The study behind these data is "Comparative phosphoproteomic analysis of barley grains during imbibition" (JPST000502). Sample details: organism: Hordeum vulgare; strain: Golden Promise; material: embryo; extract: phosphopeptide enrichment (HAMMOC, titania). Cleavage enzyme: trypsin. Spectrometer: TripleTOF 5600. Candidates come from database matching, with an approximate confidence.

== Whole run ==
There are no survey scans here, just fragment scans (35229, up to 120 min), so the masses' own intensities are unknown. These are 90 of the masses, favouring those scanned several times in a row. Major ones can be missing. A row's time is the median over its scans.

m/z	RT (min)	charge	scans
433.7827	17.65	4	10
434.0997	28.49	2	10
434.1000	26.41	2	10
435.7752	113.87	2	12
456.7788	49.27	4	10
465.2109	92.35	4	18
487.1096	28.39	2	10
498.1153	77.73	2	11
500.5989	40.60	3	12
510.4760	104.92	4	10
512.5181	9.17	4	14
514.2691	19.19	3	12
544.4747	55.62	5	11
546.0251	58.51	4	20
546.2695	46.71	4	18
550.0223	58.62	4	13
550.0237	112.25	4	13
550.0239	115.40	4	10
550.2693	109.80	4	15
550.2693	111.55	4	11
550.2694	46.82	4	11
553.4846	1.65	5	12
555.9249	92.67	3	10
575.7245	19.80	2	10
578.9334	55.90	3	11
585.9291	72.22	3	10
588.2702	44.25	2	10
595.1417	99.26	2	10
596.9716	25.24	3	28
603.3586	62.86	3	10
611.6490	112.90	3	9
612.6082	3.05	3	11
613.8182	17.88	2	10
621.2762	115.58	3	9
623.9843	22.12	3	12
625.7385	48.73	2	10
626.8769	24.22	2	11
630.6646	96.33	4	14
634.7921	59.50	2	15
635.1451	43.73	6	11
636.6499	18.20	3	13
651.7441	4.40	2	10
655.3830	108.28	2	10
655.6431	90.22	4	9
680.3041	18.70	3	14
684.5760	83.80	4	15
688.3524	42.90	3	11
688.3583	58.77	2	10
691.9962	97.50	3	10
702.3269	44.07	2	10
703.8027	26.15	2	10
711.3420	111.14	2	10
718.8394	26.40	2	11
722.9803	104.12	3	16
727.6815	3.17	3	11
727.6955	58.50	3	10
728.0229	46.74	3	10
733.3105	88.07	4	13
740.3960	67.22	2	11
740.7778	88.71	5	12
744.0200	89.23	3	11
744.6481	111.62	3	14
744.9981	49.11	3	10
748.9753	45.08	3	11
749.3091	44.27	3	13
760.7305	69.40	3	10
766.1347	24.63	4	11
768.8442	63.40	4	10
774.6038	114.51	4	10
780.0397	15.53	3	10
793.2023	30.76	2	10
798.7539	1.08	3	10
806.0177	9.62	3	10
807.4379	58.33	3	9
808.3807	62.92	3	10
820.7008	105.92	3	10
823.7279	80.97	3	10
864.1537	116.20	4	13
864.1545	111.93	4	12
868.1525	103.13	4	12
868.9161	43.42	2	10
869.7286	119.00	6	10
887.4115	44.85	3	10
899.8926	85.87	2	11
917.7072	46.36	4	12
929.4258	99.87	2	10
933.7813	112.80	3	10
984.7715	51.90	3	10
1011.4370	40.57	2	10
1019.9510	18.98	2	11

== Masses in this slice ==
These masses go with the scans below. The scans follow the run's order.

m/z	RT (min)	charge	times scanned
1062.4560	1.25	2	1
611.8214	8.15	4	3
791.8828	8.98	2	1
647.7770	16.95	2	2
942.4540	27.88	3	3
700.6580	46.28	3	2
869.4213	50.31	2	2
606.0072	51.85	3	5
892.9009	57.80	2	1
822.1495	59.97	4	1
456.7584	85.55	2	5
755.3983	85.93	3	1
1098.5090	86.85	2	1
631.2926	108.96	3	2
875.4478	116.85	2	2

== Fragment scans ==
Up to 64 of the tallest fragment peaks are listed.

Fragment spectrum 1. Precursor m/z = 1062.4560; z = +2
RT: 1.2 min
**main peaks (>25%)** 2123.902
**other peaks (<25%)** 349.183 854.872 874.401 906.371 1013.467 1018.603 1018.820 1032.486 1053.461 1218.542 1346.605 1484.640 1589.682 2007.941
Top hit: VISHS(ph)SSGAGESAYNTFSSR [less likely, 30%]; else VISHSS(ph)SGAGESAYNTFSSR [less likely, 25%]; else VISHSSS(ph)GAGESAYNTFSSR [less likely, 20%]; else VIS(ph)HSSSGAGESAYNTFSSR [less likely, 15%]
The doubt is over which residue is modified.
Peak assignments for the leading candidate:
349.183 → y3 +SSR
874.401 → y7
1032.486 → y9 +SA
1218.542 → y11 +GE
1346.605 → y13 +GA
906.371 → b9
1589.682 → y16-H3PO4
1013.467 → parent-H3PO4^2+
1053.461 → parent-H2O^2+
2123.902 → parent

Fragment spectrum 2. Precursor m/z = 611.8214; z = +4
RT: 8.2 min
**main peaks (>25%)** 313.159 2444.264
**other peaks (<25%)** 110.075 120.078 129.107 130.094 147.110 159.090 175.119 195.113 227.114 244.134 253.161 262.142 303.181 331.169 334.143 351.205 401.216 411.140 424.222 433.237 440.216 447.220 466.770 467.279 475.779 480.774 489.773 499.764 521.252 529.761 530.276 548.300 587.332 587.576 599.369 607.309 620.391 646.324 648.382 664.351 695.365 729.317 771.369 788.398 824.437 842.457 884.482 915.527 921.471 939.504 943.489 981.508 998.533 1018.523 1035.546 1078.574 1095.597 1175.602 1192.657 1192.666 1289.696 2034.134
Top hit: SRS(ph)PPRPSLPPPPPIGSSRPER [highly likely, 90%]; else S(ph)RSPPRPSLPPPPPIGSSRPER [less likely, 5%]
The doubt is over which residue is modified.
Peak assignments for the leading candidate:
175.119 → y1 +R
401.216 → y3 +PE
788.398 → y7
998.533 → y9 +PI
499.764 → y9^2+
1095.597 → y10 +P
548.300 → y10^2+
1192.657 → y11 +P
1289.696 → y12 +P
842.457 → y16^2+
2034.134 → y19 +PPR
411.140 → b3 +SRS(ph)
529.761 → b9^2+
771.369 → y7-NH3
981.508 → y9-NH3
1078.574 → y10-NH3
1175.602 → y11-NH3
227.114 → b2-NH3
313.159 → b3-H3PO4
424.222 → b8-H3PO4^2+
480.774 → b9-H3PO4^2+
521.252 → b9-NH3^2+
587.332 → parent-H3PO4^4+
607.309 → parent-H2O^4+
2444.264 → parent
195.113 → int PP
648.382 → int PPRPSL

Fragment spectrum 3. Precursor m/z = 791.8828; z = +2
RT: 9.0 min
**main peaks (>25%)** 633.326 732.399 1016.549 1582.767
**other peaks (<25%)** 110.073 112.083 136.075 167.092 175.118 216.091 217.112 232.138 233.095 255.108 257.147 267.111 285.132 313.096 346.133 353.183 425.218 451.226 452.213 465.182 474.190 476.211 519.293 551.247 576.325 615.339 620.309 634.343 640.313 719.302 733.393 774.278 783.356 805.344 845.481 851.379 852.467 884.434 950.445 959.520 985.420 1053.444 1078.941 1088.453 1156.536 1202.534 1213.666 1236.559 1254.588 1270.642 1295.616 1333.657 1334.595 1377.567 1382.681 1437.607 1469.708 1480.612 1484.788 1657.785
Top hit: ITNS(ph)AGNIVGGSSIGR [almost certain, 98%]
Peak assignments:
175.118 → y1 +R
232.138 → y2 +G
519.293 → y5 +SSI
633.326 → y7 +GG
732.399 → y8 +V
845.481 → y9 +I
959.520 → y10 +N
1016.549 → y11 +G
1254.588 → y13 +S(ph)A
851.379 → b8
950.445 → b9 +V
1236.559 → y13-H2O
1270.642 → y14-H3PO4
640.313 → b7-H3PO4
852.467 → b9-H3PO4
1334.595 → b14-NH3
783.356 → parent-NH3^2+
1582.767 → parent

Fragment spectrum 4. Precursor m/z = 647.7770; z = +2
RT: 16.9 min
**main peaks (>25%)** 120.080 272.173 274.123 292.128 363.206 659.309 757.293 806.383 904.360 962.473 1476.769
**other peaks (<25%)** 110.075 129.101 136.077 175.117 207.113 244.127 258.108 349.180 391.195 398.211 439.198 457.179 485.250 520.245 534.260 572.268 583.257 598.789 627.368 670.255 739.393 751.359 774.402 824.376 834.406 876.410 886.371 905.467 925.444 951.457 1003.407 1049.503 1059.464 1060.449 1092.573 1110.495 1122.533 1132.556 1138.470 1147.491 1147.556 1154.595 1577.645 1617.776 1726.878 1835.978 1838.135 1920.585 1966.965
Top hit: FSGVFSSSGS(ph)PR [highly likely, 95%]
Peak assignments:
175.117 → y1 +R
272.173 → y2 +P
670.255 → y6
757.293 → y7 +S
904.360 → y8 +F
1003.407 → y9 +V
1060.449 → y10 +G
1147.491 → y11 +S
292.128 → b3 +FSG
391.195 → b4 +V
398.211 → y4-H3PO4
485.250 → y5-H3PO4
572.268 → y6-H3PO4
659.309 → y7-H3PO4
806.383 → y8-H3PO4
962.473 → y10-H3PO4
1049.503 → y11-H3PO4
274.123 → b3-H2O
520.245 → b5-H2O
207.113 → a2
598.789 → parent-H3PO4^2+
244.127 → int SGV
120.080 → imm(F)

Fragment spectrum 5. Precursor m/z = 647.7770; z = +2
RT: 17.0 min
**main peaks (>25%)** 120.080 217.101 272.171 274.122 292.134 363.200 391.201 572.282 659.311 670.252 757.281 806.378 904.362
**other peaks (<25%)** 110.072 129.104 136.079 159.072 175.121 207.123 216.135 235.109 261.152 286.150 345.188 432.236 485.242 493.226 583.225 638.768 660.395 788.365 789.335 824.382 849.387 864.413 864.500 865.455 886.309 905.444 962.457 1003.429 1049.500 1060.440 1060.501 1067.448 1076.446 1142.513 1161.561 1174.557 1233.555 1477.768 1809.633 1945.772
Same precursor as scan 4 and at about the same time. The peaks in common include that scan's b4, y1, y2, y6, y7, y8, y9 and y10.
Top hit: FSGVFSSSGS(ph)PR [highly likely, 95%]
Peak assignments:
175.121 → y1 +R
272.171 → y2 +P
583.225 → y5 +SGS(ph)
670.252 → y6 +S
757.281 → y7 +S
904.362 → y8 +F
1003.429 → y9 +V
1060.440 → y10 +G
235.109 → b2 +FS
292.134 → b3 +G
391.201 → b4 +V
485.242 → y5-H3PO4
572.282 → y6-H3PO4
659.311 → y7-H3PO4
806.378 → y8-H3PO4
905.444 → y9-H3PO4
962.457 → y10-H3PO4
1049.500 → y11-H3PO4
217.101 → b2-H2O
274.122 → b3-H2O
638.768 → parent-H2O^2+
120.080 → imm(F)

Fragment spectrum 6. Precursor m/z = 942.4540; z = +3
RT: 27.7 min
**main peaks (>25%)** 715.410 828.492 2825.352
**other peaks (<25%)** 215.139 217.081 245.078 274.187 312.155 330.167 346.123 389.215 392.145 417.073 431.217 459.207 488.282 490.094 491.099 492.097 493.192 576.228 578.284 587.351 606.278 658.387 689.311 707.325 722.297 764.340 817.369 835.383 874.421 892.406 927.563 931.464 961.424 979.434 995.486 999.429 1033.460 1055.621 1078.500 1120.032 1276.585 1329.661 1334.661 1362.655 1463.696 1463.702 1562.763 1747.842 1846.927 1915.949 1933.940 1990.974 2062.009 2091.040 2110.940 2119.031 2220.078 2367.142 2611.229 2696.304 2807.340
Top hit: ITDEFTGAGSVGQVC(gsh)QVIGAVVDVR [highly likely, 90%]
Peak assignments:
274.187 → y2 +VR
389.215 → y3 +D
488.282 → y4 +V
587.351 → y5 +V
658.387 → y6 +A
715.410 → y7 +G
828.492 → y8 +I
927.563 → y9 +V
1055.621 → y10 +Q
1463.696 → y11 +C(gsh)
1562.763 → y12 +V
1747.842 → y14 +GQ
874.421 → y14^2+
1846.927 → y15 +V
1933.940 → y16 +S
1990.974 → y17 +G
2062.009 → y18 +A
2119.031 → y19 +G
2220.078 → y20 +T
2367.142 → y21 +F
2611.229 → y23 +DE
215.139 → b2 +IT
330.167 → b3 +D
459.207 → b4 +E
606.278 → b5 +F
707.325 → b6 +T
764.340 → b7 +G
835.383 → b8 +A
892.406 → b9 +G
979.434 → b10 +S
1078.500 → b11 +V
1362.655 → b14 +GQV
2110.940 → b18
1915.949 → y16-H2O
312.155 → b3-H2O
689.311 → b6-H2O
817.369 → b8-H2O
961.424 → b10-H2O
431.217 → a4
578.284 → a5
1334.661 → a14
2825.352 → parent
217.081 → int TD
245.078 → int DE
346.123 → int TDE
392.145 → int DEF
493.192 → int TDEF

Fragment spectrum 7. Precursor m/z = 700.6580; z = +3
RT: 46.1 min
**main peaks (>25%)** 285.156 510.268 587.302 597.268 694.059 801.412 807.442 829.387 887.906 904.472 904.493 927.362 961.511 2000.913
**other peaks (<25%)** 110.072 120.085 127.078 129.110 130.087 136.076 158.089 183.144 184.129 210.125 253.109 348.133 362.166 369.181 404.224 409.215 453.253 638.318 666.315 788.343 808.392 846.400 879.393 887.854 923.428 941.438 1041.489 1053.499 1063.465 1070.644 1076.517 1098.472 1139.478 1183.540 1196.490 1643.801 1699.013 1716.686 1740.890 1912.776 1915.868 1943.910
Top hit: S(ph)AGGRAPSYPDGPPSLTFSR [more likely than not, 80%]; else SAGGRAPS(ph)YPDGPPSLTFSR [less likely, 5%]; else something unlisted [less likely, 15%]
The doubt is over which residue is modified.
Peak assignments for the leading candidate:
409.215 → y3 +FSR
510.268 → y4 +T
807.442 → y7 +PSL
404.224 → y7^2+
904.493 → y8 +P
961.511 → y9 +G
1076.517 → y10 +D
587.302 → y11^2+ +P
927.362 → b9
1196.490 → b12 +PDG
829.387 → b9-H3PO4
1041.489 → b11-H3PO4
136.076 → imm(Y)

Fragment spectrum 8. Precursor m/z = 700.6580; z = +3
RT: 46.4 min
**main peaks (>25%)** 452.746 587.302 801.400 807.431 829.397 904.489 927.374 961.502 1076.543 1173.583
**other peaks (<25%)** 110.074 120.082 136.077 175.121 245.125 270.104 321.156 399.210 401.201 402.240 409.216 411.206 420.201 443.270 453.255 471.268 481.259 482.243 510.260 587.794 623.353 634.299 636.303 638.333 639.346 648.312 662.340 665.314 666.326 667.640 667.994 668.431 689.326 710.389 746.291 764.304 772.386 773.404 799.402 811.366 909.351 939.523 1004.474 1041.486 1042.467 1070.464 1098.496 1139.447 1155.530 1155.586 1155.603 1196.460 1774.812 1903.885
Top hit: S(ph)AGGRAPSYPDGPPSLTFSR [almost certain, 99%]
Peak assignments:
175.121 → y1 +R
409.216 → y3 +FS
510.260 → y4 +T
623.353 → y5 +L
710.389 → y6 +S
807.431 → y7 +P
904.489 → y8 +P
452.746 → y8^2+
961.502 → y9 +G
481.259 → y9^2+
1076.543 → y10 +D
1173.583 → y11 +P
587.302 → y11^2+
764.304 → b8
927.374 → b9 +Y
1139.447 → b11 +PD
1196.460 → b12 +G
245.125 → y2-NH3
1155.586 → y11-H2O
411.206 → b5-H3PO4
482.243 → b6-H3PO4
666.326 → b8-H3PO4
746.291 → b8-H2O
829.397 → b9-H3PO4
909.351 → b9-H2O
1041.486 → b11-H3PO4
1098.496 → b12-H3PO4
667.994 → parent-H3PO4^3+
120.082 → imm(F)
136.077 → imm(Y)

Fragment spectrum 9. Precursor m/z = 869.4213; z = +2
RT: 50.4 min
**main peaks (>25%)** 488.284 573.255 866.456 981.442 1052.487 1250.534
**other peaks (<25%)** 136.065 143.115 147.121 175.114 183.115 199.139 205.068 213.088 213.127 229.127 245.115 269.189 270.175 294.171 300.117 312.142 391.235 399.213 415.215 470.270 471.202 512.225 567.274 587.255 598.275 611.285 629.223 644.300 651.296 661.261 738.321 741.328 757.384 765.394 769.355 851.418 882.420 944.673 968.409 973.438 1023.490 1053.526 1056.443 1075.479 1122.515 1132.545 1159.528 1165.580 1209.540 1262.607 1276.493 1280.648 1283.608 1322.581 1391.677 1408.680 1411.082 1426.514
Top hit: VTEQDLADTYNPPFK [almost certain, 99%]
Peak assignments:
391.235 → y3 +PFK
488.284 → y4 +P
765.394 → y6 +YN
866.456 → y7 +T
1052.487 → y9 +AD
1165.580 → y10 +L
1408.680 → y12 +QD
769.355 → y13^2+ +E
573.255 → b5
757.384 → b7 +LA
973.438 → b9 +DT
1250.534 → b11 +YN
1262.607 → y11-H2O
183.115 → b2-H2O

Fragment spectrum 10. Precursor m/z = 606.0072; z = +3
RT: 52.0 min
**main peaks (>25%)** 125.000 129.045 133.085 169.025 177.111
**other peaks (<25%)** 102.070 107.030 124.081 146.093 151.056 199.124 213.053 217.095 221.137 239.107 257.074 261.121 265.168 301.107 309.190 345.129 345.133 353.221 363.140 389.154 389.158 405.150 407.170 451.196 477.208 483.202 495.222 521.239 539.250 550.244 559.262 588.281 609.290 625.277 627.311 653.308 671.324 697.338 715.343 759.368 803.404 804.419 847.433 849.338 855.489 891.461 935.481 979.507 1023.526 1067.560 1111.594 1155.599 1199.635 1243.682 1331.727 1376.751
Top hit: not identified

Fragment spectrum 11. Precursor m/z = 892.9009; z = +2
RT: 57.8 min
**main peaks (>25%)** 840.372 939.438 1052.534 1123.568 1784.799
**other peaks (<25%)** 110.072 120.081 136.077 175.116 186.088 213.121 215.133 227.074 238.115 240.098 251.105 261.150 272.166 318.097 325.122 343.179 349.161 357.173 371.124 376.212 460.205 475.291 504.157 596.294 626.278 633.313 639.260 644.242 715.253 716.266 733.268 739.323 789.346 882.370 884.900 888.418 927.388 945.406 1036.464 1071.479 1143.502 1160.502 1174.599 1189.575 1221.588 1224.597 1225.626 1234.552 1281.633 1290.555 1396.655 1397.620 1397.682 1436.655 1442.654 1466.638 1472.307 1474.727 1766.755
Top hit: DASDDGTALVTNFESDK [highly likely, 90%]
Peak assignments:
739.323 → y6
840.372 → y7 +T
939.438 → y8 +V
1052.534 → y9 +L
1123.568 → y10 +A
1224.597 → y11 +T
1281.633 → y12 +G
1396.655 → y13 +D
504.157 → b5
733.268 → b8 +GTA
945.406 → b10 +LV
1160.502 → b12 +TN
460.205 → y4-H2O
371.124 → b4-H2O
715.253 → b8-H2O
1290.555 → b13-NH3
120.081 → imm(F)

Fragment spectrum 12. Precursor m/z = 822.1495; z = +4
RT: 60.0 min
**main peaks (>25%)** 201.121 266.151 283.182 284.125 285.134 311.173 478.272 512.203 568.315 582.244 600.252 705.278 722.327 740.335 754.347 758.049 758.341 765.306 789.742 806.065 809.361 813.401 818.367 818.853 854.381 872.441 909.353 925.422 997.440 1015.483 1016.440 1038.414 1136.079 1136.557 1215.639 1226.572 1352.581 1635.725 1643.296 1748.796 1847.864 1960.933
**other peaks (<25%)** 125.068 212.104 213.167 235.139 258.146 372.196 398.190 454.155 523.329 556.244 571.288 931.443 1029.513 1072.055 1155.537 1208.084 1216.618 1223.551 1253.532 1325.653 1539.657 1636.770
Top hit: EVADNASALGSPNVLVLPADVSKPDDC(gsh)RK [less likely, 35%]; else something unlisted [more likely than not, 65%]
Peak assignments:
1038.414 → y6
1253.532 → y8 +SK
1352.581 → y9 +V
1635.725 → y12 +PAD
818.367 → y12^2+
1748.796 → y13 +L
1847.864 → y14 +V
1960.933 → y15 +L
1136.079 → y18^2+ +PNV
1208.084 → y20^2+ +GS
600.252 → b6
758.341 → b8 +SA
1015.483 → b11 +LGS
1226.572 → b13 +PN
1325.653 → b14 +V
809.361 → y12-H2O^2+
512.203 → b5-NH3
582.244 → b6-H2O
740.335 → b8-H2O
854.381 → b9-NH3
997.440 → b11-H2O
201.121 → a2
1643.296 → parent^2+
212.104 → int PN
258.146 → int LGS
284.125 → int PAD
311.173 → int PNV
523.329 → int PNVLV

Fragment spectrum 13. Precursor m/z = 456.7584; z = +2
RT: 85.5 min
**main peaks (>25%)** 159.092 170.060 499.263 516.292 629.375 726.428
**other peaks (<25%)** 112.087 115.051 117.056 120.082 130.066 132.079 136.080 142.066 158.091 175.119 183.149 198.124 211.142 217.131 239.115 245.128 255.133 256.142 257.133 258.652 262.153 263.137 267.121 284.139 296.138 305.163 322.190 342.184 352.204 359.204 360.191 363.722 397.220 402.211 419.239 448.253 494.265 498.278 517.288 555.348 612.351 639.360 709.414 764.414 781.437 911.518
Top hit: WPLPPFR [almost certain, 99%]
Peak assignments:
175.119 → y1 +R
322.190 → y2 +F
419.239 → y3 +P
516.292 → y4 +P
258.652 → y4^2+
629.375 → y5 +L
726.428 → y6 +P
363.722 → y6^2+
284.139 → b2 +WP
397.220 → b3 +L
158.091 → y1-NH3
305.163 → y2-NH3
402.211 → y3-NH3
498.278 → y4-H2O
499.263 → y4-NH3
612.351 → y5-NH3
256.142 → a2
183.149 → int PL-CO
211.142 → int PL
245.128 → int PF
112.087 → imm(R-NH3)
120.082 → imm(F)
159.092 → imm(W)

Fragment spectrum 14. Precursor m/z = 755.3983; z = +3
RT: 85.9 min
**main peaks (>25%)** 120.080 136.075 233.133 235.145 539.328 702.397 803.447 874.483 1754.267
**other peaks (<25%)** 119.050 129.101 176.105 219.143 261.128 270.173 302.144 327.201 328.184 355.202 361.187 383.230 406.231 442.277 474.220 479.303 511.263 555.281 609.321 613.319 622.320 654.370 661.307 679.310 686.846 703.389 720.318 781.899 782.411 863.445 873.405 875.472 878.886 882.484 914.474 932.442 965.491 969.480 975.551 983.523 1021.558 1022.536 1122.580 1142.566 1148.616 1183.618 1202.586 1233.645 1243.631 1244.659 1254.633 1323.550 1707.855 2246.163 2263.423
Top hit: M(ox)IPTKPMVVETFATYPPLGR [more likely than not, 75%]; else MIPTKPM(ox)VVETFATYPPLGR [less likely, 15%]
The doubt is over which residue is modified.
Peak assignments for the leading candidate:
442.277 → y4
539.328 → y5 +P
270.173 → y5^2+
702.397 → y6 +Y
803.447 → y7 +T
874.483 → y8 +A
1021.558 → y9 +F
1122.580 → y10 +T
261.128 → b2 +M(ox)I
914.474 → b8
1243.631 → b11 +VET
622.320 → b11^2+
781.899 → b14^2+ +FAT
863.445 → b15^2+ +Y
1233.645 → y11-H2O
782.411 → y14-NH3^2+
613.319 → b11-H2O^2+
686.846 → b12-H2O^2+
1707.855 → b15-H2O
233.133 → a2
327.201 → int PTK
654.370 → int PTKPMV
120.080 → imm(F)
136.075 → imm(Y)

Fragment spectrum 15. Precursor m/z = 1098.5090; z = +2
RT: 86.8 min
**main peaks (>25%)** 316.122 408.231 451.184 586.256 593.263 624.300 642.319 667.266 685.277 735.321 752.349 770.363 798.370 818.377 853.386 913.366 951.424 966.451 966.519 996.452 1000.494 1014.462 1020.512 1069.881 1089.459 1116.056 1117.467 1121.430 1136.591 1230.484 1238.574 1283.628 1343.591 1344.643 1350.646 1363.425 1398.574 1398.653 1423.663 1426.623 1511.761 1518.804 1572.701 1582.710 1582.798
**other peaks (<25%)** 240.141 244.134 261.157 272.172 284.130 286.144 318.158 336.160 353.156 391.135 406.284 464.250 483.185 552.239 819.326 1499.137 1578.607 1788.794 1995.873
Top hit: AYTDYALDM(ox)GLITQSEFNK [almost certain, 99%]
Peak assignments:
261.157 → y2 +NK
408.231 → y3 +F
624.300 → y5 +SE
752.349 → y6 +Q
1136.591 → y10
1283.628 → y11 +M(ox)
642.319 → y11^2+
1398.653 → y12 +D
1511.761 → y13 +L
1582.798 → y14 +A
336.160 → b3 +AYT
451.184 → b4 +D
685.277 → b6 +YA
798.370 → b7 +L
1117.467 → b10 +DM(ox)G
1572.701 → b14
1788.794 → b16 +SE
735.321 → y6-NH3
667.266 → b6-H2O
1089.459 → a10

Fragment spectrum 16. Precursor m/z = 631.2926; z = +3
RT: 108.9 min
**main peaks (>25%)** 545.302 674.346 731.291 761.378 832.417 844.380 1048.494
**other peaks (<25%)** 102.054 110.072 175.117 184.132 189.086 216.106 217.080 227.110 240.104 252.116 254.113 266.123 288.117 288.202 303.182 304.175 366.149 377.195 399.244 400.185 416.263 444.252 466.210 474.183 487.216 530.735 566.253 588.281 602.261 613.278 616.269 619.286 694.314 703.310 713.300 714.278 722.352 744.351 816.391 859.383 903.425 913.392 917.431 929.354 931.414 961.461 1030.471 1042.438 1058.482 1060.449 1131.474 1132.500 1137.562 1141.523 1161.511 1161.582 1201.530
Top hit: N(deam)SRGEGEISEASEEQIR [highly likely, 95%]
Peak assignments:
175.117 → y1 +R
288.202 → y2 +I
416.263 → y3 +Q
545.302 → y4 +E
674.346 → y5 +E
761.378 → y6 +S
832.417 → y7 +A
961.461 → y8 +E
1048.494 → y9 +S
1161.582 → y10 +I
602.261 → b6
731.291 → b7 +E
366.149 → b7^2+
844.380 → b8 +I
931.414 → b9 +S
466.210 → b9^2+
1060.449 → b10 +E
530.735 → b10^2+
1131.474 → b11 +A
566.253 → b11^2+
859.383 → b16^2+
744.351 → y6-NH3
1030.471 → y9-H2O
714.278 → b7-NH3
913.392 → b9-H2O
1042.438 → b10-H2O
816.391 → a8
189.086 → int SE-CO
217.080 → int SE
288.117 → int SEA
474.183 → int SEEQ
102.054 → imm(E)

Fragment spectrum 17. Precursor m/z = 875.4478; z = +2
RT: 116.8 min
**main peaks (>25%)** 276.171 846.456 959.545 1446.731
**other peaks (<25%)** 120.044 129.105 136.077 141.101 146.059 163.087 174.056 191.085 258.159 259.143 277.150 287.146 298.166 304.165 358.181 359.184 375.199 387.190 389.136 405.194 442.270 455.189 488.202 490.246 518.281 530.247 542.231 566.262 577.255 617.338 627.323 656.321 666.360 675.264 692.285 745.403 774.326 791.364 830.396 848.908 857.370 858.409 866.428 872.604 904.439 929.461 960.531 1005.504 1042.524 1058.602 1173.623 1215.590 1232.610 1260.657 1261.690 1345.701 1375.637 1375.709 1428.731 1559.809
Top hit: M(ox)KVDSDVIRLSPSMR [highly likely, 90%]
Peak assignments:
490.246 → y4
846.456 → y7 +RLS
959.545 → y8 +I
1058.602 → y9 +V
1375.709 → y12 +DSD
375.199 → b3 +M(ox)KV
577.255 → b5 +DS
692.285 → b6 +D
791.364 → b7 +V
904.439 → b8 +I
1173.623 → b10 +RL
1260.657 → b11 +S
358.181 → b3-NH3
675.264 → b6-NH3
774.326 → b7-NH3
1042.524 → b9-H2O
866.428 → parent-H2O^2+

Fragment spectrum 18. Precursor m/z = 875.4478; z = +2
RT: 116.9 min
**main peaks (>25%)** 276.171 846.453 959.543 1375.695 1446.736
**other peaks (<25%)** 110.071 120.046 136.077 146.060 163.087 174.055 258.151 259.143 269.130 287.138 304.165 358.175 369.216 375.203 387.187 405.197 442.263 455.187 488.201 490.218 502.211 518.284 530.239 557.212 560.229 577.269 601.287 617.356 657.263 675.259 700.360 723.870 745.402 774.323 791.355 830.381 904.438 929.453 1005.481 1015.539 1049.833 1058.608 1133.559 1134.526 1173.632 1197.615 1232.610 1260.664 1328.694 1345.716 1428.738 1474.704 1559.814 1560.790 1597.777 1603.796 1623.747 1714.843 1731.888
The same precursor as scan 17 and at about the same time. The peaks in common include scan 17's b7, b8, b10, b11, y7, y8, y9 and y12.
Top hit: M(ox)KVDSDVIRLSPSMR [highly likely, 90%]
Peak assignments:
846.453 → y7
959.543 → y8 +I
1058.608 → y9 +V
1375.695 → y12 +DSD
375.203 → b3 +M(ox)KV
577.269 → b5 +DS
791.355 → b7 +DV
904.438 → b8 +I
1173.632 → b10 +RL
1260.664 → b11 +S
358.175 → b3-NH3
560.229 → b5-NH3
675.259 → b6-NH3
774.323 → b7-NH3
120.046 → a1

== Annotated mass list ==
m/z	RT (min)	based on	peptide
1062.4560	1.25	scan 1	VISHS(ph)SSGAGESAYNTFSSR (site uncertain)
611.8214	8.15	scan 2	SRS(ph)PPRPSLPPPPPIGSSRPER (site uncertain)
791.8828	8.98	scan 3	ITNS(ph)AGNIVGGSSIGR
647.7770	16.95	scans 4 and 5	FSGVFSSSGS(ph)PR
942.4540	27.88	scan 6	ITDEFTGAGSVGQVC(gsh)QVIGAVVDVR
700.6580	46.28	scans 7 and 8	S(ph)AGGRAPSYPDGPPSLTFSR
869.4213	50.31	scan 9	VTEQDLADTYNPPFK
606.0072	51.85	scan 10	unknown
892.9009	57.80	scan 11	DASDDGTALVTNFESDK
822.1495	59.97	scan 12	EVADNASALGSPNVLVLPADVSKPDDC(gsh)RK (only a guess)
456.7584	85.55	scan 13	WPLPPFR
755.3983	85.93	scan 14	M(ox)IPTKPMVVETFATYPPLGR (site uncertain)
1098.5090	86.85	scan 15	AYTDYALDM(ox)GLITQSEFNK
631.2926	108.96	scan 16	N(deam)SRGEGEISEASEEQIR
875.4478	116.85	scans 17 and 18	M(ox)KVDSDVIRLSPSMR